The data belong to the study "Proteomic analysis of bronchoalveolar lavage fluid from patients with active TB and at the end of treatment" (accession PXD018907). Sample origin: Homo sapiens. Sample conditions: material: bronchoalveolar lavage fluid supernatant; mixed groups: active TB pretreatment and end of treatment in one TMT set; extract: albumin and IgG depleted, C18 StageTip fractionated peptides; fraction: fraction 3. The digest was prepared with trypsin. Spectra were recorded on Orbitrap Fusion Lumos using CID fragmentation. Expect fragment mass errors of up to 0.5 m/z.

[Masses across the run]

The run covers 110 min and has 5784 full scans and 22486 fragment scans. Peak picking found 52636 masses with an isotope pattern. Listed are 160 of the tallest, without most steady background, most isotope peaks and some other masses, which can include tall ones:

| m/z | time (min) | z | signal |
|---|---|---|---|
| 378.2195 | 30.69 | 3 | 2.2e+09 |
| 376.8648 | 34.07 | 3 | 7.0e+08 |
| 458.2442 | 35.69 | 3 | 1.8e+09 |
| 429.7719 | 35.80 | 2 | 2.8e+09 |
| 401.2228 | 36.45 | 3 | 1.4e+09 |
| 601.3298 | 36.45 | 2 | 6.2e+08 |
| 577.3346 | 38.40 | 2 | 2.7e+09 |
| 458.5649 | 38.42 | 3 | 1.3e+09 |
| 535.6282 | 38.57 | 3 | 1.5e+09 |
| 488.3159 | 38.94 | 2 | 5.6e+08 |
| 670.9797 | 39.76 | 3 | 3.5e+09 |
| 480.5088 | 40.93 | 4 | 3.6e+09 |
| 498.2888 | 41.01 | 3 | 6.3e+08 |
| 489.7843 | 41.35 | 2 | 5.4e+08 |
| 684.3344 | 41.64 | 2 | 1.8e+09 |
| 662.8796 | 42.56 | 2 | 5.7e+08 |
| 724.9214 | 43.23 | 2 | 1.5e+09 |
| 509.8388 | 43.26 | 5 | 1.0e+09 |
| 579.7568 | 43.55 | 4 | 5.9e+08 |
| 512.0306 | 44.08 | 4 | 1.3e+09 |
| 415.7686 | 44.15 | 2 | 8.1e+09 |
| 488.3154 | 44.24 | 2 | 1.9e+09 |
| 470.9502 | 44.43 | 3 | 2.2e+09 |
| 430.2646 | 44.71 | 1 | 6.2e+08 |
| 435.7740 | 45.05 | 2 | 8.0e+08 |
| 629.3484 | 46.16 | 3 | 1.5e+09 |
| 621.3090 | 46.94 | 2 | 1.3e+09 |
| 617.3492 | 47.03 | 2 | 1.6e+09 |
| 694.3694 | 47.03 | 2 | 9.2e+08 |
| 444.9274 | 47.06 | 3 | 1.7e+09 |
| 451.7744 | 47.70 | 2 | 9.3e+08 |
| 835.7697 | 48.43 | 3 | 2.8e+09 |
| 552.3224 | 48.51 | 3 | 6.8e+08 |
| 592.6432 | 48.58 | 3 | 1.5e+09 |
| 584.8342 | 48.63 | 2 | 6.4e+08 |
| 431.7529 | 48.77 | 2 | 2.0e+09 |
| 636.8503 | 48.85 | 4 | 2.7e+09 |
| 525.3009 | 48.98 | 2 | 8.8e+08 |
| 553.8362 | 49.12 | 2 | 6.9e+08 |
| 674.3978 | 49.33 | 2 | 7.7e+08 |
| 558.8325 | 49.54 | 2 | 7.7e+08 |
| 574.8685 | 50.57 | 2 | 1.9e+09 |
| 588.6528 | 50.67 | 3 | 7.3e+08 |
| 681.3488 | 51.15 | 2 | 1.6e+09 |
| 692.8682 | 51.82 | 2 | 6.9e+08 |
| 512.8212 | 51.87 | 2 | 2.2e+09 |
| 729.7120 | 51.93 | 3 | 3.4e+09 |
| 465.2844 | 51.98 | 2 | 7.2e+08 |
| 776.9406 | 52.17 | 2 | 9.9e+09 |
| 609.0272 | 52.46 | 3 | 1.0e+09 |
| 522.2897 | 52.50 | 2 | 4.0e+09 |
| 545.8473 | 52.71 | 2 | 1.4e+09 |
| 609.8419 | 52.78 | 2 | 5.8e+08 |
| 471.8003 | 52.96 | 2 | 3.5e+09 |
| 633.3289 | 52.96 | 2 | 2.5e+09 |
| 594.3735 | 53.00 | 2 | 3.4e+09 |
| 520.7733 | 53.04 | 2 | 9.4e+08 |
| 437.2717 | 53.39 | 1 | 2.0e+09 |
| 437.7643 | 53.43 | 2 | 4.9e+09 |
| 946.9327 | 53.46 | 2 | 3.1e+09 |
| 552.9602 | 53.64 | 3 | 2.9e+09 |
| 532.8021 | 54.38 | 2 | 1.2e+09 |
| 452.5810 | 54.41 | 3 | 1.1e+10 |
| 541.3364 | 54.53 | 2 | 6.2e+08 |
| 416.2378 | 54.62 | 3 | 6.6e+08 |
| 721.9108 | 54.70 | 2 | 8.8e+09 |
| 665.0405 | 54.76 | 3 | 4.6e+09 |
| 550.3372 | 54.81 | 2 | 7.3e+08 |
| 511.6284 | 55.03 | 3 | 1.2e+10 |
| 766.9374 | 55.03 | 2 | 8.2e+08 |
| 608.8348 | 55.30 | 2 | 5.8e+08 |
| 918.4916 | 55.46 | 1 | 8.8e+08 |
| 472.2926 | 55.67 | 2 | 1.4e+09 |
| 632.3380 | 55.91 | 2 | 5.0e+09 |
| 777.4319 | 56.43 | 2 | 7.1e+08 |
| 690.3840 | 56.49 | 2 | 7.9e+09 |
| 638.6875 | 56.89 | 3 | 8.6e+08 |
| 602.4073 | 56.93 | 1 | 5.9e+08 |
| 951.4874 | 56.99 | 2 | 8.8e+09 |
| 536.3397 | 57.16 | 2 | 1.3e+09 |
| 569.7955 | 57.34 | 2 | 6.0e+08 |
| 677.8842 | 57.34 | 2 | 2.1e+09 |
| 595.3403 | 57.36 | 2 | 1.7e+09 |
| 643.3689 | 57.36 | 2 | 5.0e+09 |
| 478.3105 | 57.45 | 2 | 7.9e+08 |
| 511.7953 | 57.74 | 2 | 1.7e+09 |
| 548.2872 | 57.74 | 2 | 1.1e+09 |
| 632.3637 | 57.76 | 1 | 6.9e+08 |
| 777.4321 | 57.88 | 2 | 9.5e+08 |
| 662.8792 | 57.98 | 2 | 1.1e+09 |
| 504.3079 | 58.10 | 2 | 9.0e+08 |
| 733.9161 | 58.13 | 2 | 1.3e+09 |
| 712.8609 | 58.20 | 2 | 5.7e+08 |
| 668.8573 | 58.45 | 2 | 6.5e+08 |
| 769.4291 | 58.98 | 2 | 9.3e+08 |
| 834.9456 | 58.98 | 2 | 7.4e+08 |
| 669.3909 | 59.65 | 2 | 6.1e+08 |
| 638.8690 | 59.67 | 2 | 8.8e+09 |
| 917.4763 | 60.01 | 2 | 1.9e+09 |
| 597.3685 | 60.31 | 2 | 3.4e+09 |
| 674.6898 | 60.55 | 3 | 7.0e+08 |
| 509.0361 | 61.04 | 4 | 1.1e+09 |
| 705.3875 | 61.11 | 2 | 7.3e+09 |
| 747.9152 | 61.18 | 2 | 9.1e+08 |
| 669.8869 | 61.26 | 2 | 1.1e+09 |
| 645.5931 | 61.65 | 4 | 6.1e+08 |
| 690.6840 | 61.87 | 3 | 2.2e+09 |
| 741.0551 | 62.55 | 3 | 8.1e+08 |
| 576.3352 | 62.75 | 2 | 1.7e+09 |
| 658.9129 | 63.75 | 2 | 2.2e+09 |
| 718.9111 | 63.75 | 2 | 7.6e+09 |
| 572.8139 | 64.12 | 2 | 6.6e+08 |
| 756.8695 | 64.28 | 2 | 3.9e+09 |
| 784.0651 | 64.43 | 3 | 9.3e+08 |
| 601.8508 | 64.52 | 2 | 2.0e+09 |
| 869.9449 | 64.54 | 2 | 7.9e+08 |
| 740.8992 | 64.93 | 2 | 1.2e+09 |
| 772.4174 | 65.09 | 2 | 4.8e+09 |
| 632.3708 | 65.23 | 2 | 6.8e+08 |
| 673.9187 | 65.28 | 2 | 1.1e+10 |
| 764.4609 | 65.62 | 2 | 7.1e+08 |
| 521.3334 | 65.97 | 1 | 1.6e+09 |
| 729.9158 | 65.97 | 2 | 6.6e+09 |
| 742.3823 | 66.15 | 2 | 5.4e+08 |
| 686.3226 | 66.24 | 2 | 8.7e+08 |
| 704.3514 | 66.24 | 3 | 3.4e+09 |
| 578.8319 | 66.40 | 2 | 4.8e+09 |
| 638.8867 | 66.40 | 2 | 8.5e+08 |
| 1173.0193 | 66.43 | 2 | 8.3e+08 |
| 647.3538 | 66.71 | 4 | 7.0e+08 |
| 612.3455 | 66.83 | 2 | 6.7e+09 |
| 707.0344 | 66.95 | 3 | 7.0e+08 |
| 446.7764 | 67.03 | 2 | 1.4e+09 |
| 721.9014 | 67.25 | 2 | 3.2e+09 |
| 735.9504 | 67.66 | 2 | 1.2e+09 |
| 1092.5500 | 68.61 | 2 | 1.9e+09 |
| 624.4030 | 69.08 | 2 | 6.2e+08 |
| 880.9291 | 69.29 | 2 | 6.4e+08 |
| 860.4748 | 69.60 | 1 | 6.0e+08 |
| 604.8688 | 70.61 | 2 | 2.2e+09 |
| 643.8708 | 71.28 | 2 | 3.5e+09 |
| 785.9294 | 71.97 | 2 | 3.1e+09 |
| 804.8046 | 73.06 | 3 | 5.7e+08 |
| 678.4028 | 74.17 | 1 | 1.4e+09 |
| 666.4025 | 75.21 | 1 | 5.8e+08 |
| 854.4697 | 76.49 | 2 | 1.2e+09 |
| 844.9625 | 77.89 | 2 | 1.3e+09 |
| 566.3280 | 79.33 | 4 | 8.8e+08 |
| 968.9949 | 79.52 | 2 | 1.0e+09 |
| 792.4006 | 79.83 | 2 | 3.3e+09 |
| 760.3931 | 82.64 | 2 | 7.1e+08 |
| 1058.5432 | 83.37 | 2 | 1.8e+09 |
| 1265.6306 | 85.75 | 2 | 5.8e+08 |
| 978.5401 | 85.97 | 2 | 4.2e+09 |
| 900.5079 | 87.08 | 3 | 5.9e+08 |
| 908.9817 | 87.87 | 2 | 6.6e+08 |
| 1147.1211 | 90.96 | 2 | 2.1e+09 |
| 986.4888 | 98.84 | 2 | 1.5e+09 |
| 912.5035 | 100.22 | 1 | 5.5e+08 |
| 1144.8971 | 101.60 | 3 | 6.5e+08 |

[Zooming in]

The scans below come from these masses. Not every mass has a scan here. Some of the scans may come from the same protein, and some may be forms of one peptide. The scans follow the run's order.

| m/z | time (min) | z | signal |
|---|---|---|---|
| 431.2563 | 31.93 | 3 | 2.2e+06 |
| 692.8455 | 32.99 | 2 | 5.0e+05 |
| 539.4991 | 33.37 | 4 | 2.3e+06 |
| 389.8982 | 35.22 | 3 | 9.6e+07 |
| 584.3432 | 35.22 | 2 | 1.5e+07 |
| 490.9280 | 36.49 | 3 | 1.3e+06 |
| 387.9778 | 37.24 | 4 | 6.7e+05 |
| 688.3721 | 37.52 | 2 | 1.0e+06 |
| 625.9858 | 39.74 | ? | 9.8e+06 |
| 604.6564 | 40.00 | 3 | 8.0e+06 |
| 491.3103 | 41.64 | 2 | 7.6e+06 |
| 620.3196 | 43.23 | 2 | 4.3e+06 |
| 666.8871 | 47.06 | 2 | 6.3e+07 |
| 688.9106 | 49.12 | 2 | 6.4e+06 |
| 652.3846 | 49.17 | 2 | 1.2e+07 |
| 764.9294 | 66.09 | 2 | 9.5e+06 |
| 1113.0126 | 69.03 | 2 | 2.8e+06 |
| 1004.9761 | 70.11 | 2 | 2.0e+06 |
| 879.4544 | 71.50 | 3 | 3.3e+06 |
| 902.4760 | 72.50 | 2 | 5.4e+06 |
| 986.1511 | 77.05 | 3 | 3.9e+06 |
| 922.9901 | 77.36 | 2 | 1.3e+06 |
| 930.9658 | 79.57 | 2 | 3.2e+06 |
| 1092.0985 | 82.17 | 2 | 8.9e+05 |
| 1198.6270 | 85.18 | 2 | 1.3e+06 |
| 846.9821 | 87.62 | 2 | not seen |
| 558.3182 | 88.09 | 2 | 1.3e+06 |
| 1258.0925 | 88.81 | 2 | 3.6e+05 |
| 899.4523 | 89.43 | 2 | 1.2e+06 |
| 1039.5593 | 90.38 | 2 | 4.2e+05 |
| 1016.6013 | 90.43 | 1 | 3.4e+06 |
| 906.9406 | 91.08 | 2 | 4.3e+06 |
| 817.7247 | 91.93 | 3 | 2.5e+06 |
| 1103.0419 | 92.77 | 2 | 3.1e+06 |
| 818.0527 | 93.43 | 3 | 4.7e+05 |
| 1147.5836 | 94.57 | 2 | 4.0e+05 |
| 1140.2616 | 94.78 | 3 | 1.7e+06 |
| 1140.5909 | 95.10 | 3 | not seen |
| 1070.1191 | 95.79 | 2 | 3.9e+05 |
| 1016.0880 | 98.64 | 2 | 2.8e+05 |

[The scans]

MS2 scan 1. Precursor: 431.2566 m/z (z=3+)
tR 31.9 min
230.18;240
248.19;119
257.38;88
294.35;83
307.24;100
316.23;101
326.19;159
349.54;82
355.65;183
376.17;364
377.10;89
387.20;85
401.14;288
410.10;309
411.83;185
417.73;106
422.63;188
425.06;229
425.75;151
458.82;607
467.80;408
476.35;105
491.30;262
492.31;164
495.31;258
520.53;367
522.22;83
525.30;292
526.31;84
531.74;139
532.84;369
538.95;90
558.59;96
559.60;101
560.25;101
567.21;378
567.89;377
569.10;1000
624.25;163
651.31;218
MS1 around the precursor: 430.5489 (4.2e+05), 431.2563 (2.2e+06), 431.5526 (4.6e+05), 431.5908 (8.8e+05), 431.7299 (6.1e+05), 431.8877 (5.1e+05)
Peak labels: 376.17 y1 +K[+229.1629], 491.30 y2 +D, 651.31 y3 +C[+57.0215], 401.14 b5 2+, 458.82 b6 2+ +D, 525.30 b3-NH3, 377.10 y1 M+1, 526.31 b3-NH3 M+1
Rank 1: [+229.1629]-RGVVC[+57.0215]DK[+229.1629], high, 95%

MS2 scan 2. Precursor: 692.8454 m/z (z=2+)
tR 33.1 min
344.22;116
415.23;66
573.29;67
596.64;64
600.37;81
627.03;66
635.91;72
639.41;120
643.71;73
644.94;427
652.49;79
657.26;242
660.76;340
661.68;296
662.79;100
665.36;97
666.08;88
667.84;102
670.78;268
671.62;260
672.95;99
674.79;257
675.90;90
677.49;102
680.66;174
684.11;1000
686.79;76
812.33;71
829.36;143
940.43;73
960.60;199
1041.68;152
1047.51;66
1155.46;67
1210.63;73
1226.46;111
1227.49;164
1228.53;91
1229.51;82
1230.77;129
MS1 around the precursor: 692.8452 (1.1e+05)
Peak labels: 940.43 y7, 1041.68 y8 +T, 344.22 b1 +[+229.1629]-N, 573.29 b3 +TQ, 829.36 b5 +QQ, 960.60 b6 +M, 1047.51 b7 +S, 1210.63 b8 +Y, 684.11 parent-H2O 2+
Rank 1: [+229.1629]-NTQQQMSYR, very high, 99%

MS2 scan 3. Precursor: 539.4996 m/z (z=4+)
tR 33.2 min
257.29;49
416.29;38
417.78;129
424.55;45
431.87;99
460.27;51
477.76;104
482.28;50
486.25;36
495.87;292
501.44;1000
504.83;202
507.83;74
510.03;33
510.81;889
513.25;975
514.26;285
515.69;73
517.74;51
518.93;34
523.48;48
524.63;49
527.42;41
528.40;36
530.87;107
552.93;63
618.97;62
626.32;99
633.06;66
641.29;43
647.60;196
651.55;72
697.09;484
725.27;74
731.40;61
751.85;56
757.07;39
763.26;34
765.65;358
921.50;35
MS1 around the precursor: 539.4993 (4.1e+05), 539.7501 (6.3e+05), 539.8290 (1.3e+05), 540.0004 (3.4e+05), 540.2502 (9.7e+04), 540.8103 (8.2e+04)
Peak labels: 416.29 y4, 513.25 y5 +P, 257.29 y5 2+, 626.32 y6 +L, 763.26 y7 +H, 618.97 y11 2+, 647.60 y12 2+ +G, 477.76 y13 3+ +H, 725.27 b4, 460.27 b6 2+ +HG, 552.93 b8 2+ +GQ, 697.09 b10 2+ +C[+57.0215]Q, 765.65 b11 2+ +H, 510.81 b11 3+, 431.87 b5 2+ or y12 3+, 514.26 y5 M+1
Rank 1: [+229.1629]-GYC[+57.0215]DHGGQC[+57.0215]QHLPSGPR, very high, 99%

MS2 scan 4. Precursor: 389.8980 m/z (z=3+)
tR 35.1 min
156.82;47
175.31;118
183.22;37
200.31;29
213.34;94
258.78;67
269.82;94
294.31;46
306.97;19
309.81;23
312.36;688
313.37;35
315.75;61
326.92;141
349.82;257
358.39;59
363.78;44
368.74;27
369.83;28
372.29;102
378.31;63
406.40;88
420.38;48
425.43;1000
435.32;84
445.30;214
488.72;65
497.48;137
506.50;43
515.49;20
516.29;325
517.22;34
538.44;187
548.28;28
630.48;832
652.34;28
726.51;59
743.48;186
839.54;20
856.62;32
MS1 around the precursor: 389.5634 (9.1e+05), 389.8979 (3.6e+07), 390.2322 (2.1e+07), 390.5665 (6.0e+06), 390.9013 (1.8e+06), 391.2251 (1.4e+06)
Peak labels: 175.31 y1 +R, 312.36 y2 +H, 156.82 y2 2+, 425.43 y3 +I, 213.34 y3 2+, 515.49 b2 +[+229.1629]-RE, 743.48 b4 +VE, 372.29 b4 2+, 856.62 b5 +I, 294.31 y2-H2O, 726.51 b4-NH3, 358.39 a1, 497.48 b6 2+ or b2-H2O
Rank 1: [+229.1629]-REVEIHR, high, 85%

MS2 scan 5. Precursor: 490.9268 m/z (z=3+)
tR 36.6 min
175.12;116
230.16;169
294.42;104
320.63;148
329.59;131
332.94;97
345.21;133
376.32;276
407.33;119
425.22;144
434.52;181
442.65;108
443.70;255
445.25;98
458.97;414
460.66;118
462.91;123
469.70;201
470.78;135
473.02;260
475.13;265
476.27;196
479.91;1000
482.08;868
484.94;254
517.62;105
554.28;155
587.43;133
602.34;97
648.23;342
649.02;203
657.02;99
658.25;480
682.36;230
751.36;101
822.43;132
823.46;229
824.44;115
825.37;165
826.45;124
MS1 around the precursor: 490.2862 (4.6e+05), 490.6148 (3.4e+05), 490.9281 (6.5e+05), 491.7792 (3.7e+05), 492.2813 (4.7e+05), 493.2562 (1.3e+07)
Peak labels: 175.12 y1 +R, 425.22 y3 +LH, 554.28 y4 +E, 682.36 y5 +Q, 407.33 y6 2+ +M, 442.65 y7 2+ +A, 587.43 b3 +[+229.1629]-QTQ, 658.25 b4 +A, 458.97 b6 2+ or b2, 484.94 parent-H2O 3+
Rank 1: [+229.1629]-QTQAMQELHR, very high, 99%

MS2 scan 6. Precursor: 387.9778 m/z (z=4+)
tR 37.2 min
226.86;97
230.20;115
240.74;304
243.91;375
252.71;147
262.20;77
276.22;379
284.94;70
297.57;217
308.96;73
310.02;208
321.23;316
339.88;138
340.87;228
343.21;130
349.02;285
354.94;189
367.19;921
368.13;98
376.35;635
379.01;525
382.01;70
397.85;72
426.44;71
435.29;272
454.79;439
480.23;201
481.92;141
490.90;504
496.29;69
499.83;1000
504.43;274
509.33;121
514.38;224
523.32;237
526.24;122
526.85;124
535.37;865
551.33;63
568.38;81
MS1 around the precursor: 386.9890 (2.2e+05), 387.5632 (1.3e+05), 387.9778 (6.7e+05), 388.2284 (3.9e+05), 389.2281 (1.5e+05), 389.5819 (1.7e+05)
Peak labels: 376.35 y1 +K[+229.1629], 504.43 y2 +Q, 321.23 y3 2+ +H, 379.01 y4 2+ +N[+0.9840], 435.29 y5 2+ +L, 499.83 y6 2+ +E, 535.37 y7 2+ +A, 367.19 b1 +[+229.1629]-H, 480.23 b2 +L, 240.74 b2 2+, 551.33 b3 +A, 276.22 b3 2+, 340.87 b4 2+ +E, 454.79 b6 2+ +LN[+0.9840], 523.32 b7 2+ or a3, 368.13 b1 M+1
Rank 1: [+229.1629]-HLAELN[+0.9840]HQK[+229.1629], high, 95%

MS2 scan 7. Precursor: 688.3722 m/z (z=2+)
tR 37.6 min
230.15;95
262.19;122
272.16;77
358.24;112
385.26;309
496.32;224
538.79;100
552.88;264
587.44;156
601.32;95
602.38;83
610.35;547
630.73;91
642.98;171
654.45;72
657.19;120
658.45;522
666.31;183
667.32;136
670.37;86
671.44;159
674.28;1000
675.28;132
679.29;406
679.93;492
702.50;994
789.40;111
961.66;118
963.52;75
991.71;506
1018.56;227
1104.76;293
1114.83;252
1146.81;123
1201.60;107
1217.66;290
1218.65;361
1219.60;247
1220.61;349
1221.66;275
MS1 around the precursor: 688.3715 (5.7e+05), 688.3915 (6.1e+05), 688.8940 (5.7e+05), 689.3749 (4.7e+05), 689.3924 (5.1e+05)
Peak labels: 262.19 y2 +SR, 961.66 y9, 1018.56 y10 +G, 358.24 b1 +[+229.1629]-Q, 1114.83 b9, 1201.60 b10 +S, 789.40 y7-H2O, 654.45 a5, 679.29 parent-H2O 2+
Rank 1: [+229.1629]-QGPGLTTTESR, moderate, 65%

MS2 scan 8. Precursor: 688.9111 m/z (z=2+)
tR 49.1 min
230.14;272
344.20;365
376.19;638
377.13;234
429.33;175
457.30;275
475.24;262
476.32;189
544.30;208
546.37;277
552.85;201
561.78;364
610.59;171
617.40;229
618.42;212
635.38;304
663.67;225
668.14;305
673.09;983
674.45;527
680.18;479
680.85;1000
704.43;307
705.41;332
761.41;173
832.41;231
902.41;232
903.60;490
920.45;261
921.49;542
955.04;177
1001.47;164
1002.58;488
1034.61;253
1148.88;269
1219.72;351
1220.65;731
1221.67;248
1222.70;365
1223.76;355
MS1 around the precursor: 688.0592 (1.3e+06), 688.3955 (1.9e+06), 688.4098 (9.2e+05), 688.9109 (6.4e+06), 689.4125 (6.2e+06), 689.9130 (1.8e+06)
Peak labels: 376.19 y1 +K[+229.1629], 475.24 y2 +V, 546.37 y3 +A, 617.40 y4 +A, 704.43 y5 +S, 920.45 y7 +SE, 344.20 b1 +[+229.1629]-N, 544.30 b3 +LS, 902.41 b7, 1001.47 b8 +V, 429.33 a2, 457.30 b2 or y2-H2O, 680.18 parent-H2O 2+, 680.85 parent-NH3 2+, 377.13 y1 M+1
Rank 1: [+229.1629]-NLSESAAVK[+229.1629], very high, 99%

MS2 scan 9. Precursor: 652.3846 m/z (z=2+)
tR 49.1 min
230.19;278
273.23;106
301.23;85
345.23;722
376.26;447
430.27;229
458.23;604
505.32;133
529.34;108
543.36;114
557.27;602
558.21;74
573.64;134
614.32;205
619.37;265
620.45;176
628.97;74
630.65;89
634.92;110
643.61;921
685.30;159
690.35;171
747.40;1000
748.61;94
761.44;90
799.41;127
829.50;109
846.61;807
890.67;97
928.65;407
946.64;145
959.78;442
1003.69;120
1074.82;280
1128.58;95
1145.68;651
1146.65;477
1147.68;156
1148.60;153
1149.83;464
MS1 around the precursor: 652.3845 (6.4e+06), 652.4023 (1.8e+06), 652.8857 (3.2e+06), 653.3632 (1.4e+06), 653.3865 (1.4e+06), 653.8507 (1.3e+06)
Peak labels: 376.26 y1 +K[+229.1629], 505.32 y2 +E, 619.37 y3 +N, 690.35 y4 +A, 747.40 y5 +G, 846.61 y6 +V, 345.23 b1 +[+229.1629]-D, 458.23 b2 +I, 557.27 b3 +V, 614.32 b4 +G, 685.30 b5 +A, 799.41 b6 +N, 829.50 y6-NH3, 430.27 a2, 529.34 a3, 643.61 parent-H2O 2+, 558.21 b3 M+1
Rank 1: [+229.1629]-DIVGANEK[+229.1629], very high, 99%

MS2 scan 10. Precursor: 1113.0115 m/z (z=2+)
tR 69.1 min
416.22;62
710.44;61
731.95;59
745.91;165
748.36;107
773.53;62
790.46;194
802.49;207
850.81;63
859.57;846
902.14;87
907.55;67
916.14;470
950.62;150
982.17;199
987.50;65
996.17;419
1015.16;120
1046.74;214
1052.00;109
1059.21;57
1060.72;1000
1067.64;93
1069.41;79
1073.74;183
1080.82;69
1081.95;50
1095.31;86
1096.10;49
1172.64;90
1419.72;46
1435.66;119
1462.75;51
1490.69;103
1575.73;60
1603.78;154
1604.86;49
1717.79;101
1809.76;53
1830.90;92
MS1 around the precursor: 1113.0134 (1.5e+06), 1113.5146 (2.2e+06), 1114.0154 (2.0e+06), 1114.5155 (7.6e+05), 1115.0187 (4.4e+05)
Peak labels: 1435.66 y13, 1809.76 y16 +MSR, 416.22 b2 +[+229.1629]-GE, 790.46 b5 +MSR, 1172.64 b9, 1419.72 b11 +C[+57.0215]S, 710.44 b11 2+, 1490.69 b12 +A, 745.91 b12 2+, 1603.78 b13 +L, 802.49 b13 2+, 1717.79 b14 +N, 1830.90 b15 +L, 916.14 b15 2+, 996.17 b16 2+ +C[+57.0215], 1060.72 b17 2+ +E, 773.53 b5-NH3, 1462.75 a12, 1575.73 a13, 859.57 b14 2+ or a6, 1604.86 b13 M+1
Rank 1: [+229.1629]-GEMSRPGEVC[+57.0215]SALNLC[+57.0215]ES, very high, 99%

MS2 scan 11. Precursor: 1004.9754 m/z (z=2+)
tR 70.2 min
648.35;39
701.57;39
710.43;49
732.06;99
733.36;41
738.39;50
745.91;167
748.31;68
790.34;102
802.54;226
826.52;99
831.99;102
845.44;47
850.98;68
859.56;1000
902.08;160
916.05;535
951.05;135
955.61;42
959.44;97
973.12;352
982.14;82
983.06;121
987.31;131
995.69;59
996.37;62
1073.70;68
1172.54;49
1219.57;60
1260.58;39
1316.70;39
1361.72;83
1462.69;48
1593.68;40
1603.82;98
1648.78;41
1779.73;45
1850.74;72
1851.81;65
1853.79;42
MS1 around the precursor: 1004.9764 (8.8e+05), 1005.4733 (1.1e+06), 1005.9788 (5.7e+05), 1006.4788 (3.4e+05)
Compared with scan 10, this peptide measures about 216.07 Da lighter. Shared peaks include that scan's b5, b9, b11 2+, b12 2+, b13, b13 2+ and b15 2+. Moved by the same mass: that scan's y13 to 1219.57 (y11 here), y16 to 1593.68 (y14 here).
Peak labels: 1219.57 y11, 732.06 y13 2+ +SR, 1593.68 y14 +M, 790.34 b5, 1073.70 b8 +PGE, 1172.54 b9 +V, 710.43 b11 2+ +C[+57.0215]S, 745.91 b12 2+ +A, 1603.82 b13 +L, 802.54 b13 2+, 916.05 b15 2+ +NL, 859.56 b14 2+ or a6
Rank 1: [+229.1629]-GEMSRPGEVC[+57.0215]SALNLC[+57.0215], very high, 99%

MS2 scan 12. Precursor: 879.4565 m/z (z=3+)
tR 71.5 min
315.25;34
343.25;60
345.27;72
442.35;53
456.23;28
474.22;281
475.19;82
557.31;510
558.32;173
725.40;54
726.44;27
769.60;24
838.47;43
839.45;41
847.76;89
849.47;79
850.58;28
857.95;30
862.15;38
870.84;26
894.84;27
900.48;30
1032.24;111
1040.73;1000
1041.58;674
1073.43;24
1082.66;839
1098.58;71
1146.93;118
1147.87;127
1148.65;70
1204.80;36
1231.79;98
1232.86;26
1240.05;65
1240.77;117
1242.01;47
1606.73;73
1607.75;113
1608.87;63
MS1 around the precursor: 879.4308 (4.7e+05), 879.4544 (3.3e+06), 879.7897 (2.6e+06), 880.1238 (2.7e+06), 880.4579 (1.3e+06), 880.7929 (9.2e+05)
Peak labels: 345.27 y3 +GLR, 474.22 y4 +E, 849.47 y7 +PYD, 769.60 y14 2+, 1040.73 y20 2+, 1147.87 y22 2+ +VD, 343.25 b1 +[+229.1629]-I, 442.35 b2 +V, 557.31 b3 +D, 725.40 b5 +PA, 838.47 b6 +I, 1146.93 b20 2+, 1231.79 b22 2+ +GL, 456.23 y4-H2O, 1606.73 y15-H2O, 1607.75 y15-NH3, 315.25 a1, 847.76 y16-H2O 2+ or y16-NH3 2+, 475.19 y4 M+1, 558.32 b3 M+1, 726.44 b5 M+1, 850.58 y7 M+1, 1608.87 y15-NH3 M+1
Rank 1: [+229.1629]-IVDPAISSSGPAGSYRPYDEGLR, high, 90%

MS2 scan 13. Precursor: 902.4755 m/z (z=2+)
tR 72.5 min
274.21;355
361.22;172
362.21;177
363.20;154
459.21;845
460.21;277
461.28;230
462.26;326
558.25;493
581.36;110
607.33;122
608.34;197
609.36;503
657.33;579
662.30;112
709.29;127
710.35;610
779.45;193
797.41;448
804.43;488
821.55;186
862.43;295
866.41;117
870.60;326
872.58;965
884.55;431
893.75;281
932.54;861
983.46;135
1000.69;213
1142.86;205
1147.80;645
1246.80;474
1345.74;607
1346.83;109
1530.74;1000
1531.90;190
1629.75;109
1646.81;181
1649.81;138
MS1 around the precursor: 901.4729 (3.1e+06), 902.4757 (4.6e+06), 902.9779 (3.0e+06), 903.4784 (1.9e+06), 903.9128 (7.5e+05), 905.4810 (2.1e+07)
Peak labels: 274.21 y2 +VR, 662.30 y6, 872.58 y8 +PI, 1000.69 y9 +Q, 1147.80 y10 +F, 1246.80 y11 +V, 1345.74 y12 +V, 459.21 b2 +[+229.1629]-ND, 558.25 b3 +V, 657.33 b4 +V, 804.43 b5 +F, 932.54 b6 +Q, 1142.86 b8 +PI, 1530.74 b12, 1629.75 b13 +V, 983.46 y9-NH3, 893.75 parent-H2O 2+, 460.21 b2 M+1, 1346.83 y12 M+1, 1531.90 b12 M+1
Rank 1: [+229.1629]-NDVVFQPISGEDVR, very high, 99%

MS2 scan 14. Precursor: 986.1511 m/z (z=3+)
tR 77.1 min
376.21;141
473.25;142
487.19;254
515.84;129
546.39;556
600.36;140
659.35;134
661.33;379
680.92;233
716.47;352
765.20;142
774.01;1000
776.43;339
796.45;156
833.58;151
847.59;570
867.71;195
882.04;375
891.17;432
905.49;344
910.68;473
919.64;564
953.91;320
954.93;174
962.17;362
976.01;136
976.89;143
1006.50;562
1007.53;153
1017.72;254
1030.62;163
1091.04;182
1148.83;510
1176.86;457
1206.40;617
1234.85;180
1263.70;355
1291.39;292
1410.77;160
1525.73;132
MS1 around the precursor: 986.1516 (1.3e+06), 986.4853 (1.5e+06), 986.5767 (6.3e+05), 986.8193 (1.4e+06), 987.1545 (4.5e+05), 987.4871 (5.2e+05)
Peak labels: 376.21 y1 +K[+229.1629], 546.39 y3 +GL, 661.33 y4 +N[+0.9840], 776.43 y5 +D, 905.49 y6 +E, 1006.50 y7 +T, 1263.70 y10 +SGL, 1410.77 y11 +F, 1525.73 y12 +D, 659.35 b4, 796.45 b5 +H, 1030.62 b7 +AY, 515.84 b7 2+, 680.92 b10 2+ +SEN, 716.47 b11 2+ +A, 774.01 b12 2+ +D, 847.59 b13 2+ +F, 891.17 b14 2+ +S, 919.64 b15 2+ +G, 976.01 b16 2+ +L, 1091.04 b18 2+ +TE, 1148.83 b19 2+ +D, 1206.40 b20 2+ +N[+0.9840], 1234.85 b21 2+ +G, 1291.39 b22 2+ +L, 882.04 b14-H2O 2+, 1017.72 b17-H2O 2+, 765.20 b12-H2O 2+ or b12-NH3 2+, 1007.53 y7 M+1
Rank 1: [+229.1629]-MGIQHAYSENADFSGLTEDN[+0.9840]GLK[+229.1629], very high, 99%

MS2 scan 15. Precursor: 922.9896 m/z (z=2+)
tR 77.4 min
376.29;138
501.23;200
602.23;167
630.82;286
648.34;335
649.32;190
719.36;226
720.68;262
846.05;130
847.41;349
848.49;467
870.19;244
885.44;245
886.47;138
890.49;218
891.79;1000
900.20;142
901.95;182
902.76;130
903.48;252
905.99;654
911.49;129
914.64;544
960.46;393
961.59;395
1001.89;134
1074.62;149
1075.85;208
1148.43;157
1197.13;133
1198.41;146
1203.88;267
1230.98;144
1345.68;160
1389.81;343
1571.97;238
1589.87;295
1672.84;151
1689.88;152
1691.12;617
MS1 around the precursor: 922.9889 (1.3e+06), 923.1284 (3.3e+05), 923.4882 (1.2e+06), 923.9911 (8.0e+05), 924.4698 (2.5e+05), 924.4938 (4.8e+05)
Peak labels: no ion series assigned
Rank 1: not identified

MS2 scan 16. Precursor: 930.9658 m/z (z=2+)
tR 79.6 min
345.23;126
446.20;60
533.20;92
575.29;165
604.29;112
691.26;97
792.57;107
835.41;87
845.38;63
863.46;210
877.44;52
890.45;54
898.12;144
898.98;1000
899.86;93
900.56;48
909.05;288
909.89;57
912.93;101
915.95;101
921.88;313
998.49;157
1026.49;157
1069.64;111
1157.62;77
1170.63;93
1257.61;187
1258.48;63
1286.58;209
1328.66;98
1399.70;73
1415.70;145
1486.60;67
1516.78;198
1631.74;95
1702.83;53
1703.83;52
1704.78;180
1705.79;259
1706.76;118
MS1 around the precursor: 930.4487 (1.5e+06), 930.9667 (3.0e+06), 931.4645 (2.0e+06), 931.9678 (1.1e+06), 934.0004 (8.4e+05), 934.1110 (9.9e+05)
Peak labels: 575.29 y5, 835.41 y7 +ME, 998.49 y8 +Y, 1069.64 y9 +A, 1170.63 y10 +T, 1257.61 y11 +S, 1328.66 y12 +A, 1415.70 y13 +S, 1516.78 y14 +T, 345.23 b1 +[+229.1629]-D, 446.20 b2 +T, 533.20 b3 +S, 604.29 b4 +A, 691.26 b5 +S, 792.57 b6 +T, 863.46 b7 +A, 1026.49 b8 +Y, 1157.62 b9 +M, 1286.58 b10 +E, 1399.70 b11 +L, 1486.60 b12 +S, 845.38 b7-H2O, 921.88 parent-H2O 2+, 1258.48 y11 M+1
Rank 1: [+229.1629]-DTSASTAYMELSSLR, very high, 99%

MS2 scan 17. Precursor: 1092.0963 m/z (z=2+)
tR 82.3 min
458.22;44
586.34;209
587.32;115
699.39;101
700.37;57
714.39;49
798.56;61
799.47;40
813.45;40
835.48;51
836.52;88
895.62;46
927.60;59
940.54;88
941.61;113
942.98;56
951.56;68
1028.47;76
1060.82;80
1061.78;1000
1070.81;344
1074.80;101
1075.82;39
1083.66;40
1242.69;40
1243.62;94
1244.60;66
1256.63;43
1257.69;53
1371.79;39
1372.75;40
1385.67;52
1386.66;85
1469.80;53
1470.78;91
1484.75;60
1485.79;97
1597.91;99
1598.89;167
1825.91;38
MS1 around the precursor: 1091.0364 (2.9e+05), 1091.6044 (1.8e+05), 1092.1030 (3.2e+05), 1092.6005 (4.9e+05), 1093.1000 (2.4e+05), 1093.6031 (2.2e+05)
Peak labels: 1243.62 y9, 1372.75 y10 +E, 1469.80 y11 +P, 714.39 b4, 940.54 b6 +PE, 1244.60 y9 M+1
Rank 1: [+229.1629]-LEELPEDDANLLPEK[+229.1629], high, 90%

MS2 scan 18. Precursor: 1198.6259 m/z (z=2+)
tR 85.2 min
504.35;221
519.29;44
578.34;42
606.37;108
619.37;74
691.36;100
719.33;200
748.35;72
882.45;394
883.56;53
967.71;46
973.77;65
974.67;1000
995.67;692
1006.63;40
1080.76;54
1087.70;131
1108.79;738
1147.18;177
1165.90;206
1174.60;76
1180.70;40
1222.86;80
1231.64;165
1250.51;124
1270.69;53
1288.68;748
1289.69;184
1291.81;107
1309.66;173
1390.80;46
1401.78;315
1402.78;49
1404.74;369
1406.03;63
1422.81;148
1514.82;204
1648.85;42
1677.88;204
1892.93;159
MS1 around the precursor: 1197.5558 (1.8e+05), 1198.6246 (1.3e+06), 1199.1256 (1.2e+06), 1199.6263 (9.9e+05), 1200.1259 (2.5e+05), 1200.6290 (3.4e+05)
Peak labels: 504.35 y3 +AGK[+229.1629], 619.37 y4 +D, 748.35 y5 +E, 974.67 y7 +PE, 1087.70 y8 +I, 1174.60 y9 +S, 1231.64 y10 +G, 1288.68 y11 +G, 1401.78 y12 +I, 1514.82 y13 +L, 1677.88 y14 +Y, 519.29 b2 +[+229.1629]-EC[+57.0215], 606.37 b3 +S, 719.33 b4 +I, 882.45 b5 +Y, 995.67 b6 +L, 1108.79 b7 +I, 1222.86 b9 +GG, 1309.66 b10 +S, 1422.81 b11 +I, 1648.85 b13 +PE, 1892.93 b15 +ED, 1270.69 y11-H2O, 1291.81 b10-H2O, 1404.74 b11-H2O, 578.34 a3, 691.36 a4, 967.71 a6, 1080.76 a7, 883.56 b5 M+1, 1289.69 y11 M+1, 1402.78 y12 M+1
Rank 1: [+229.1629]-EC[+57.0215]SIYLIGGSIPEEDAGK[+229.1629], very high, 99%

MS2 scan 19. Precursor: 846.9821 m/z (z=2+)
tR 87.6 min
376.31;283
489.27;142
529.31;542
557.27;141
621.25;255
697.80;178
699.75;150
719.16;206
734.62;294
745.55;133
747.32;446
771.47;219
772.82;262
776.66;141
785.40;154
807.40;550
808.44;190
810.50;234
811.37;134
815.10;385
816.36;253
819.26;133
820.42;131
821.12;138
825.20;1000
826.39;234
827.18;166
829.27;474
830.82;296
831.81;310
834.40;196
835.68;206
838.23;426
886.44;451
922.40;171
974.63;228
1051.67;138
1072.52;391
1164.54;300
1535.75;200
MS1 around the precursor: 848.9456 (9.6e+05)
Peak labels: 376.31 y1 +K[+229.1629], 489.27 y2 +L, 807.40 y5 +GNF, 922.40 y6 +D, 1051.67 y7 +E, 1164.54 y8 +L, 529.31 b3 +[+229.1629]-ALD, 771.47 b5 +LE, 886.44 b6 +D, 838.23 parent-H2O 2+, 808.44 y5 M+1
Rank 1: [+229.1629]-ALDLEDGNFLK[+229.1629], very high, 99%

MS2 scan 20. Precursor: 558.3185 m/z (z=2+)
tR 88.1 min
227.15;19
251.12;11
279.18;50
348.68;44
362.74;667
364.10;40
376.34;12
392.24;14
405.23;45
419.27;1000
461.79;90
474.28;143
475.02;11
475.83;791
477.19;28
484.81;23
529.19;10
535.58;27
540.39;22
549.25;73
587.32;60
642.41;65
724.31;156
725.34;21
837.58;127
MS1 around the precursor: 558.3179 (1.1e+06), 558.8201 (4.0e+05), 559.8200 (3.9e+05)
Peak labels: 279.18 y2 +LF, 392.24 y3 +I, 642.41 y5 +LH, 474.28 b2 +[+229.1629]-ED, 587.32 b3 +L, 724.31 b4 +H, 362.74 b4 2+, 837.58 b5 +I, 419.27 b5 2+, 475.83 b6 2+ +L, 549.25 parent-H2O 2+, 725.34 b4 M+1
Rank 1: [+229.1629]-EDLHILF, very high, 99%

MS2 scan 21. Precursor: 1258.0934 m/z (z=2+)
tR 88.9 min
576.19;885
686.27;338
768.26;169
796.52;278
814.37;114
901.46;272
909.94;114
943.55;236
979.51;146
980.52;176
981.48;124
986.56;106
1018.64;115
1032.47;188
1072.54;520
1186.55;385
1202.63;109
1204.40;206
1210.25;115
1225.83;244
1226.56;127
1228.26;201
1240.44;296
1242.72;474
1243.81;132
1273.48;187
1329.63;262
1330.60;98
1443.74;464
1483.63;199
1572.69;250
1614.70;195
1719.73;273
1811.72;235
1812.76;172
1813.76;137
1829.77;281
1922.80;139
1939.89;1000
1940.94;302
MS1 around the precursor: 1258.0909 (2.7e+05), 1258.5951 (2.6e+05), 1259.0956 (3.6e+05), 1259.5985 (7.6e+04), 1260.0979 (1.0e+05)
Peak labels: 686.27 y5, 814.37 y6 +Q, 901.46 y7 +S, 1032.47 y8 +M, 1242.72 y10 +PL, 1329.63 y11 +S, 1443.74 y12 +N, 1572.69 y13 +E, 1719.73 y14 +F, 1939.89 y16 +GY, 576.19 b4, 943.55 b7 +GYF, 1072.54 b8 +E, 1186.55 b9 +N, 1273.48 b10 +S, 1483.63 b12 +PL, 1614.70 b13 +M, 1829.77 b15 +SQ, 1922.80 y16-NH3, 1811.72 b15-H2O, 768.26 a6, 796.52 b6 or y6-H2O, 1243.81 y10 M+1, 1330.60 y11 M+1, 1940.94 y16 M+1
Rank 1: [+229.1629]-SSGDGYFENSPLMSQPVWER, very high, 99%

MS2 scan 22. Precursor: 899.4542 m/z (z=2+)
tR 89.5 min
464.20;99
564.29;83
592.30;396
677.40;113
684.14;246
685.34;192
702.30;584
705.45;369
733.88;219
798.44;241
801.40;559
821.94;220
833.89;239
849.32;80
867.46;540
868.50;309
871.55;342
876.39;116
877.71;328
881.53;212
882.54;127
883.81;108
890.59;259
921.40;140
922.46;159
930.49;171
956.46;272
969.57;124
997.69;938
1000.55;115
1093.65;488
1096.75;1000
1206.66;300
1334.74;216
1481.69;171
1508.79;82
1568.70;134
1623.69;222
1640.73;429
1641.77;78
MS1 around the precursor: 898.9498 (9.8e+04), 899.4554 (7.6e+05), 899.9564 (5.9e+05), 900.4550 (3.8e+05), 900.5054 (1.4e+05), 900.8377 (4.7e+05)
Peak labels: 702.30 y5, 801.40 y6 +V, 930.49 y7 +E, 1093.65 y8 +Y, 1206.66 y9 +I, 1334.74 y10 +Q, 1481.69 y11 +F, 464.20 b2 +[+229.1629]-SF, 592.30 b3 +Q, 705.45 b4 +I, 997.69 b6 +YE, 1096.75 b7 +V, 1508.79 b10 +PWE, 1623.69 b11 +D, 564.29 a3, 677.40 a4, 969.57 a6, 890.59 parent-H2O 2+
Rank 1: [+229.1629]-SFQIYEVPWEDR, very high, 99%

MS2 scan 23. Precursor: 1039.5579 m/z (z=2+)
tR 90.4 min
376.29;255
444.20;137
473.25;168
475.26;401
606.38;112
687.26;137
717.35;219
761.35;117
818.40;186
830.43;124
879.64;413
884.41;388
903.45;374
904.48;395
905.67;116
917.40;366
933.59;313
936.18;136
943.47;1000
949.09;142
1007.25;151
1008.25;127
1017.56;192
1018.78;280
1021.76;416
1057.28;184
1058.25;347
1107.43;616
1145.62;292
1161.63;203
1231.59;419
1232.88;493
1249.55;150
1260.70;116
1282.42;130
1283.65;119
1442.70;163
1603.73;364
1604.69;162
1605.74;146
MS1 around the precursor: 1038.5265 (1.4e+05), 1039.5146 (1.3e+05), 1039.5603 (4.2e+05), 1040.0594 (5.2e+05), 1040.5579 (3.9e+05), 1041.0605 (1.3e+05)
Peak labels: 376.29 y1 +K[+229.1629], 475.26 y2 +V, 933.59 y6, 1161.63 y8 +ID, 1260.70 y9 +V, 444.20 b2 +[+229.1629]-VD, 687.26 b4 +EN, 818.40 b5 +M, 917.40 b6 +V, 1145.62 b8 +ID, 1603.73 b12, 1604.69 b12 M+1
Rank 1: [+229.1629]-VDENMVIDETLDVK[+229.1629], very high, 99%

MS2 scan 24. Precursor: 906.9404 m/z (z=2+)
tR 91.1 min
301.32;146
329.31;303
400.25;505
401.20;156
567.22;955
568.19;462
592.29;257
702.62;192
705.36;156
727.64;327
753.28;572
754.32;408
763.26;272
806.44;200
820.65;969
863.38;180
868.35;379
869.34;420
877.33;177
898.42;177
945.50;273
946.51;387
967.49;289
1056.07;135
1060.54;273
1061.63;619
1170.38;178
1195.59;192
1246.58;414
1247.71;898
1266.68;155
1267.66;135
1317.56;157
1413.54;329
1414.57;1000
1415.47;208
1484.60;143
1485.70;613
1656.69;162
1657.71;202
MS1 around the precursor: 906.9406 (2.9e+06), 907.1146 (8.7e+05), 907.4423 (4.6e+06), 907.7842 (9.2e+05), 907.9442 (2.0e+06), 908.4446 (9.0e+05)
Peak labels: 567.22 y5, 753.28 y7 +AD, 868.35 y8 +D, 1413.54 y12, 1484.60 y13 +A, 329.31 b1 +[+229.1629]-V, 400.25 b2 +A, 945.50 b6, 1060.54 b7 +D, 1246.58 b9 +AD, 301.32 a1, 401.20 b2 M+1, 568.19 y5 M+1
Rank 1: [+229.1629]-VAPFWDDADFSTGR, high, 85%

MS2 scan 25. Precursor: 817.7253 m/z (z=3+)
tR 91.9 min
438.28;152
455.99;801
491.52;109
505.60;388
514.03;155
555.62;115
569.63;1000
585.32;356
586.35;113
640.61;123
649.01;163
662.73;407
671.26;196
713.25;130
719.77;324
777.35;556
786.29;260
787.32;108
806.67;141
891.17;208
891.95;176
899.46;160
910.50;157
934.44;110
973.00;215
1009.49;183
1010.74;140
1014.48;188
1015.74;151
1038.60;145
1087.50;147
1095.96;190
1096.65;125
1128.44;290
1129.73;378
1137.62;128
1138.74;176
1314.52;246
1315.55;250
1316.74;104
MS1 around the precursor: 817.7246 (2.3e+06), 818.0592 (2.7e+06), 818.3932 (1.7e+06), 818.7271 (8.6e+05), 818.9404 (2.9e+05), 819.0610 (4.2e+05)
Peak labels: 671.26 y5, 786.29 y6 +D, 899.46 y7 +L, 1014.48 y8 +D, 1128.44 y9 +N, 1314.52 y10 +W, 438.28 b2 +[+229.1629]-AH, 585.32 b3 +F, 910.50 b6 +PLD, 455.99 b6 2+, 1009.49 b7 +V, 505.60 b7 2+, 1137.62 b8 +Q, 569.63 b8 2+, 662.73 b9 2+ +W, 719.77 b10 2+ +N, 777.35 b11 2+ +D, 891.17 b13 2+ +LD, 1095.96 b16 2+ +YMD, 586.35 b3 M+1, 787.32 y6 M+1, 1315.55 y10 M+1
Rank 1: [+229.1629]-AHFPLDVQWNDLDYMDSR, very high, 99%

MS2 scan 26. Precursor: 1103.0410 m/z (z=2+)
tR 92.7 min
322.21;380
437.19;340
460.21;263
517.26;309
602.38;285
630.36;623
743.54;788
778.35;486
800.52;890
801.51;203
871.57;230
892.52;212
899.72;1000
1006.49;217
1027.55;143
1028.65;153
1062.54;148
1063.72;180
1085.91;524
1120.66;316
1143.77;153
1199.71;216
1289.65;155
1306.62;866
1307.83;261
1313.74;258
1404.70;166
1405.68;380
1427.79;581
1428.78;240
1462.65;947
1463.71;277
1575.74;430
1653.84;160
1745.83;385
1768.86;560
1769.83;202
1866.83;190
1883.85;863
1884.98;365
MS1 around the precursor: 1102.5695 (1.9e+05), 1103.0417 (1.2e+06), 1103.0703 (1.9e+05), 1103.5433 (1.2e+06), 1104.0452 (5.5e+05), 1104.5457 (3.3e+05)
Peak labels: 322.21 y2 +FR, 437.19 y3 +D, 778.35 y6 +PED, 892.52 y7 +N, 1006.49 y8 +N, 1120.66 y9 +N, 1306.62 y10 +W, 1405.68 y11 +V, 1462.65 y12 +G, 1575.74 y13 +L, 1745.83 y15 +GL, 460.21 b2 +[+229.1629]-TE, 517.26 b3 +G, 630.36 b4 +L, 743.54 b5 +L, 800.52 b6 +G, 899.72 b7 +V, 1199.71 b9 +WN, 1313.74 b10 +N, 1427.79 b11 +N, 1653.84 b13 +PE, 1768.86 b14 +D, 1883.85 b15 +D, 1866.83 b15-NH3, 602.38 a4, 871.57 a7, 801.51 b6 M+1, 1428.78 b11 M+1, 1463.71 y12 M+1, 1769.83 b14 M+1, 1884.98 b15 M+1
Rank 1: [+229.1629]-TEGLLGVWNNNPEDDFR, very high, 99%

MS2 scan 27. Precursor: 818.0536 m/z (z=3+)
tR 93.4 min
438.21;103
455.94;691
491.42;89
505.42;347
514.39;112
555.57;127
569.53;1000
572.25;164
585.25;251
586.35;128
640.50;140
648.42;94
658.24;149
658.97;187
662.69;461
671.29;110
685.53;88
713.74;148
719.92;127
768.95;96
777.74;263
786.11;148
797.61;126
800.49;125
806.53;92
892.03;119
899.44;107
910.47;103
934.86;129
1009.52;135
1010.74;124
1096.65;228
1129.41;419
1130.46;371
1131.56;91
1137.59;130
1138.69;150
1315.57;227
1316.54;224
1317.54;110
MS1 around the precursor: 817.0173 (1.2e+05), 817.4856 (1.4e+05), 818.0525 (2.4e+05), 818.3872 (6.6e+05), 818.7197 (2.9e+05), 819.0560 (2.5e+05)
Relative to scan 25, this peptide measures about 0.98 Da heavier. Shared peaks include scan 25's b7 2+, b8, b8 2+, b9 2+, b10 2+, b11 2+, y5 and y7.
Peak labels: 671.29 y5, 899.44 y7 +LD, 1129.41 y9 +N[+0.9840]D, 1315.57 y10 +W, 658.24 y10 2+, 934.86 y15 2+, 438.21 b2 +[+229.1629]-AH, 585.25 b3 +F, 910.47 b6 +PLD, 455.94 b6 2+, 1009.52 b7 +V, 505.42 b7 2+, 1137.59 b8 +Q, 569.53 b8 2+, 662.69 b9 2+ +W, 719.92 b10 2+ +N[+0.9840], 777.74 b11 2+ +D, 586.35 b3 M+1, 1130.46 y9 M+1, 1316.54 y10 M+1
Rank 1: [+229.1629]-AHFPLDVQWN[+0.9840]DLDYMDSR, high, 95%

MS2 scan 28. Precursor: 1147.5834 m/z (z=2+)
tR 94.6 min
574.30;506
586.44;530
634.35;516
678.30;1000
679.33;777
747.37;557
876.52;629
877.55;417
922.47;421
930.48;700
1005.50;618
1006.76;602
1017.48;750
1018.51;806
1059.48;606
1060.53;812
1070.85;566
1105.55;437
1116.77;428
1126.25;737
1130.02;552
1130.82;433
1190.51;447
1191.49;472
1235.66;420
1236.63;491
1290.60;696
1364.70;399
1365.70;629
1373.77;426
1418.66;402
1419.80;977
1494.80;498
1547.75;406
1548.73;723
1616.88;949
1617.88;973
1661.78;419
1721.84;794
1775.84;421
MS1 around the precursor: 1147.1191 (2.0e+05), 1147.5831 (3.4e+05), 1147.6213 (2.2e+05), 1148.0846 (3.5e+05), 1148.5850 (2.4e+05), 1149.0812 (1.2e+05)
Peak labels: 634.35 y4, 876.52 y6 +EL, 1005.50 y7 +E, 1235.66 y9 +MV, 1364.70 y10 +E, 574.30 b4, 930.48 b8, 1059.48 b9 +E, 1190.51 b10 +M, 1418.66 b12 +VE, 1547.75 b13 +E, 747.37 y5 or y11 2+, 877.55 y6 M+1
Rank 1: [+229.1629]-GTGEGGLEEMVEELNSGK[+229.1629], high, 90%

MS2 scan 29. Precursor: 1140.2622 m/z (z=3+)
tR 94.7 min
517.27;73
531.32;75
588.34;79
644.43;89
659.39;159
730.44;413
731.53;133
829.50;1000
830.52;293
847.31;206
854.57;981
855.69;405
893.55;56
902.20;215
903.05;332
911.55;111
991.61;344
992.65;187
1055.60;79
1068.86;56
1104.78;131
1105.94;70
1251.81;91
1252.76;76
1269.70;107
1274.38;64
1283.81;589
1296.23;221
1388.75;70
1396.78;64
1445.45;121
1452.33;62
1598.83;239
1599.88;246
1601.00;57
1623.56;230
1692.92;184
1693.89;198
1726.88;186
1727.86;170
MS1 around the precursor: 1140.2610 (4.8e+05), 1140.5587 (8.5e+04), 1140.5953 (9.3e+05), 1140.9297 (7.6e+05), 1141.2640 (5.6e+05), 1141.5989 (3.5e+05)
Peak labels: 531.32 y4, 644.43 y5 +I, 854.57 y7 +PI, 991.61 y8 +H, 1104.78 y9 +L, 1251.81 y10 +F, 1692.92 y14, 847.31 y14 2+, 1068.86 y18 2+, 517.27 b3 +[+229.1629]-GTE, 588.34 b4 +A, 659.39 b5 +A, 730.44 b6 +A, 829.50 b7 +V, 1055.60 b9 +PE, 1396.78 b12 +VEL, 1598.83 b14 +SD, 1726.88 b15 +Q, 902.20 y15-H2O 2+, 1274.38 b22-H2O 2+, 731.53 b6 M+1, 830.52 b7 M+1, 855.69 y7 M+1, 992.65 y8 M+1, 1105.94 y9 M+1, 1252.76 y10 M+1, 1599.88 b14 M+1, 1693.89 y14 M+1, 1727.86 b15 M+1
Rank 1: [+229.1629]-GTEAAAVPEVELSDQPENTFLHPIIQIDR, very high, 99%

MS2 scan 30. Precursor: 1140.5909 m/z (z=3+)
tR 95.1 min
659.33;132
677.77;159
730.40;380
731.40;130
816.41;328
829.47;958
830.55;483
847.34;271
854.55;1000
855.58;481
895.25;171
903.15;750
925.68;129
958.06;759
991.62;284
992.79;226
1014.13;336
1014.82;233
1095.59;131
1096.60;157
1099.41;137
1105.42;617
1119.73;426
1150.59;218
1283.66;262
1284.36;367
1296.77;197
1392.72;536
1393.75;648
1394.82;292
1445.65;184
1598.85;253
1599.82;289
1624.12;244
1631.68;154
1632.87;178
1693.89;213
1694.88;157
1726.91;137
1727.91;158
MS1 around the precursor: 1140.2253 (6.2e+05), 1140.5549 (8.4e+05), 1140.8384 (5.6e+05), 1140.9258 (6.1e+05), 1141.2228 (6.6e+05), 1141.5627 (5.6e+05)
Relative to scan 29, the neutral mass is about 0.99 Da heavier. Shared peaks include scan 29's b5, b6, b7, b14, b15, y7, y8 and y14 2+.
Peak labels: 854.55 y7, 991.62 y8 +H, 1693.89 y14, 847.34 y14 2+, 659.33 b5, 730.40 b6 +A, 829.47 b7 +V, 1598.85 b14, 1726.91 b15 +Q, 1445.65 b25 2+, 1283.66 b11 or b22 2+, 731.40 b6 M+1, 830.55 b7 M+1, 855.58 y7 M+1, 992.79 y8 M+1, 1599.82 b14 M+1, 1694.88 y14 M+1, 1727.91 b15 M+1
Rank 1: [+229.1629]-GTEAAAVPEVELSDQPEN[+0.9840]TFLHPIIQIDR, low, 55% / [+229.1629]-GTEAAAVPEVELSDQPENTFLHPIIQ[+0.9840]IDR, very low, 10%

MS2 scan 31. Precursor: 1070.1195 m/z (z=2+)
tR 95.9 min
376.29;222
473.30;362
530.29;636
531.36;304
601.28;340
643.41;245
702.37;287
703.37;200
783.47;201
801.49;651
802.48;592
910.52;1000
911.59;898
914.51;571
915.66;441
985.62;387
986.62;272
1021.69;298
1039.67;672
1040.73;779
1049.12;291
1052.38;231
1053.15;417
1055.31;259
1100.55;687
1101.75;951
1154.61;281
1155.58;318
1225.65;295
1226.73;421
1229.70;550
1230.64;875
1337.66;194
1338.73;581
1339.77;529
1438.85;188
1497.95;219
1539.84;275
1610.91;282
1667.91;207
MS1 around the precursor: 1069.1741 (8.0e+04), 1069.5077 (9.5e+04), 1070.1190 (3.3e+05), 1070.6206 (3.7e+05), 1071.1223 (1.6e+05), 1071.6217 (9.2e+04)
Peak labels: 376.29 y1 +K[+229.1629], 473.30 y2 +P, 530.29 y3 +G, 643.41 y4 +L, 910.52 y7 +PGL, 1039.67 y8 +E, 1154.61 y9 +D, 1225.65 y10 +A, 1338.73 y11 +L, 1667.91 y14 +ETV, 601.28 b3 +[+229.1629]-ELE, 702.37 b4 +T, 801.49 b5 +V, 914.51 b6 +L, 985.62 b7 +A, 1100.55 b8 +D, 1229.70 b9 +E, 1021.69 y8-H2O, 783.47 b5-H2O, 531.36 y3 M+1, 986.62 b7 M+1, 1339.77 y11 M+1
Rank 1: [+229.1629]-ELETVLADEPGLLGPK[+229.1629], very high, 99%

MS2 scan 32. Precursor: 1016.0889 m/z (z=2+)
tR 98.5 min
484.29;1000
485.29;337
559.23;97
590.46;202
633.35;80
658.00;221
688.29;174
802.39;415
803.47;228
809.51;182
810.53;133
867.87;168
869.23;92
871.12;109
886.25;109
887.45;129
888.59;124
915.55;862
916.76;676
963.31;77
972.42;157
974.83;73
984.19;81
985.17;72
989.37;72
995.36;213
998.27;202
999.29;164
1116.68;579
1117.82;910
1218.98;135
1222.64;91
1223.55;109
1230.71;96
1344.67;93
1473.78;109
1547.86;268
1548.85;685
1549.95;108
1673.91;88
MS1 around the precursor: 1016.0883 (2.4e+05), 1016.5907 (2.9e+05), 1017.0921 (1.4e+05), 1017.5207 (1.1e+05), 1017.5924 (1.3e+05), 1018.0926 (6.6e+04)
Peak labels: 484.29 y4, 809.51 y7 +PLD, 1116.68 y10 +PPL, 688.29 b4, 802.39 b5 +N, 915.55 b6 +L, 1222.64 b9 +PPL, 1547.86 b12 +PLD, 887.45 a6, 559.23 b3 or y10 2+, 485.29 y4 M+1, 803.47 b5 M+1
Rank 1: [+229.1629]-ETVENLPPLPLDPVLR, high, 90%

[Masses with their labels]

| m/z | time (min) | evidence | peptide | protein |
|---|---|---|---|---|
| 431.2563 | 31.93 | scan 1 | [+229.1629]-RGVVC[+57.0215]DK[+229.1629] | KYNU |
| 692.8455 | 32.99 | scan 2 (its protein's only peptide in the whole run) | [+229.1629]-NTQQQMSYR | ABRAXAS2 (rests on one peptide) |
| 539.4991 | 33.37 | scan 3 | [+229.1629]-GYC[+57.0215]DHGGQC[+57.0215]QHLPSGPR | MUC4 |
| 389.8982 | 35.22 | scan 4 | [+229.1629]-REVEIHR | TMEM79 |
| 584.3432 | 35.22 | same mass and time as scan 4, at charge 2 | [+229.1629]-REVEIHR | TMEM79 |
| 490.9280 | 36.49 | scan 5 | [+229.1629]-QTQAMQELHR | GIMAP4 |
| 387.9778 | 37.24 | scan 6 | [+229.1629]-HLAELN[+0.9840]HQK[+229.1629] | PSAP |
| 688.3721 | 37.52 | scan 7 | [+229.1629]-QGPGLTTTESR (uncertain) | GAA, if the peptide is right |
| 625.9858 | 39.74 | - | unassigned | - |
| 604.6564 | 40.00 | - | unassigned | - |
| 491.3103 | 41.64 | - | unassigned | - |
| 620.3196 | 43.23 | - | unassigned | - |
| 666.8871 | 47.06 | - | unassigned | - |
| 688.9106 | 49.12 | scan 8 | [+229.1629]-NLSESAAVK[+229.1629] | PARK7 |
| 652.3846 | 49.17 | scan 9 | [+229.1629]-DIVGANEK[+229.1629] | KYNU |
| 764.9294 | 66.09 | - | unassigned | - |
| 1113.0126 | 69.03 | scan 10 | [+229.1629]-GEMSRPGEVC[+57.0215]SALNLC[+57.0215]ES | PSAP |
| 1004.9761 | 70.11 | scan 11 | [+229.1629]-GEMSRPGEVC[+57.0215]SALNLC[+57.0215] | PSAP |
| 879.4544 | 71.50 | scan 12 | [+229.1629]-IVDPAISSSGPAGSYRPYDEGLR | GAA |
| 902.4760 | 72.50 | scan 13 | [+229.1629]-NDVVFQPISGEDVR | MUC4 |
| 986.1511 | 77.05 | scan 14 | [+229.1629]-MGIQHAYSENADFSGLTEDN[+0.9840]GLK[+229.1629] | SERPINA7 |
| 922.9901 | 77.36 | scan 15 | unassigned | - |
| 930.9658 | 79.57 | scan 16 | [+229.1629]-DTSASTAYMELSSLR | IGHV1-3 |
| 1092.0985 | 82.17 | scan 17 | [+229.1629]-LEELPEDDANLLPEK[+229.1629] | TMEM79 |
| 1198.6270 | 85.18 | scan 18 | [+229.1629]-EC[+57.0215]SIYLIGGSIPEEDAGK[+229.1629] | NIT2 |
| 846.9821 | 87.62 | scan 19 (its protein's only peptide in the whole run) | [+229.1629]-ALDLEDGNFLK[+229.1629] | NT5DC1 (rests on one peptide) |
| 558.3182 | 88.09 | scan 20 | [+229.1629]-EDLHILF | SSB |
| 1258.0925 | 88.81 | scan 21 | [+229.1629]-SSGDGYFENSPLMSQPVWER | MUC4 |
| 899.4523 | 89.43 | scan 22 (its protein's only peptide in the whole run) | [+229.1629]-SFQIYEVPWEDR | CST2 (rests on one peptide) |
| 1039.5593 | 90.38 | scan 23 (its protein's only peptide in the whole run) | [+229.1629]-VDENMVIDETLDVK[+229.1629] | APLP2 (rests on one peptide) |
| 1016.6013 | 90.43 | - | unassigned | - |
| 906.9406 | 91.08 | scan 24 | [+229.1629]-VAPFWDDADFSTGR | MUC4 |
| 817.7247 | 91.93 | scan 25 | [+229.1629]-AHFPLDVQWNDLDYMDSR | GAA |
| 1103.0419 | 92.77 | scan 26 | [+229.1629]-TEGLLGVWNNNPEDDFR | MUC4 |
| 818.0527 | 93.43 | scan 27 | [+229.1629]-AHFPLDVQWN[+0.9840]DLDYMDSR | GAA |
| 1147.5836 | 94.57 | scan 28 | [+229.1629]-GTGEGGLEEMVEELNSGK[+229.1629] | DBNL |
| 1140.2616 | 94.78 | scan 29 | [+229.1629]-GTEAAAVPEVELSDQPENTFLHPIIQIDR | SERPINA7 |
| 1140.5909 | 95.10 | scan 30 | [+229.1629]-GTEAAAVPEVELSDQPEN[+0.9840]TFLHPIIQIDR (uncertain) | SERPINA7, if the peptide is right |
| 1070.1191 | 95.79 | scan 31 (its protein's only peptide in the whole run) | [+229.1629]-ELETVLADEPGLLGPK[+229.1629] | NCKAP1L (rests on one peptide) |
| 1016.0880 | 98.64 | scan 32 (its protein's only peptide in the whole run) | [+229.1629]-ETVENLPPLPLDPVLR | SLC38A10 (rests on one peptide) |

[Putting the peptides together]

- Scans 1 and 9: 2 peptides of Kynureninase (KYNU, Q16719). These scans cover residues 122-129 and 421-427 of its 465 residues.
- Scans 3, 13, 21, 24 and 26: 5 peptides of Mucin-4 (MUC4, Q99102). These scans cover residues 4395-4408, 4509-4528, 4833-4849, 5273-5286 and 5327-5343 of its 5412 residues.
- Scans 4 and 17: 2 peptides of Transmembrane protein 79 (TMEM79, Q9BSE2). These scans cover residues 110-124 and 275-281 of its 394 residues.
- Scans 6, 10 and 11: 3 peptides of Prosaposin (PSAP, P07602). These scans cover residues 123-140 and 144-152 of its 524 residues.
- Scans 12, 25 and 27: 2 peptides of Lysosomal alpha-glucosidase (GAA, P10253). These scans cover residues 394-411 and 441-463 of its 952 residues. Scan 7 may belong here too.
- Scans 14 and 29: 2 peptides of Thyroxine-binding globulin (SERPINA7, P05543). These scans cover residues 323-345 and 361-389 of its 415 residues. Scan 30 may belong here too.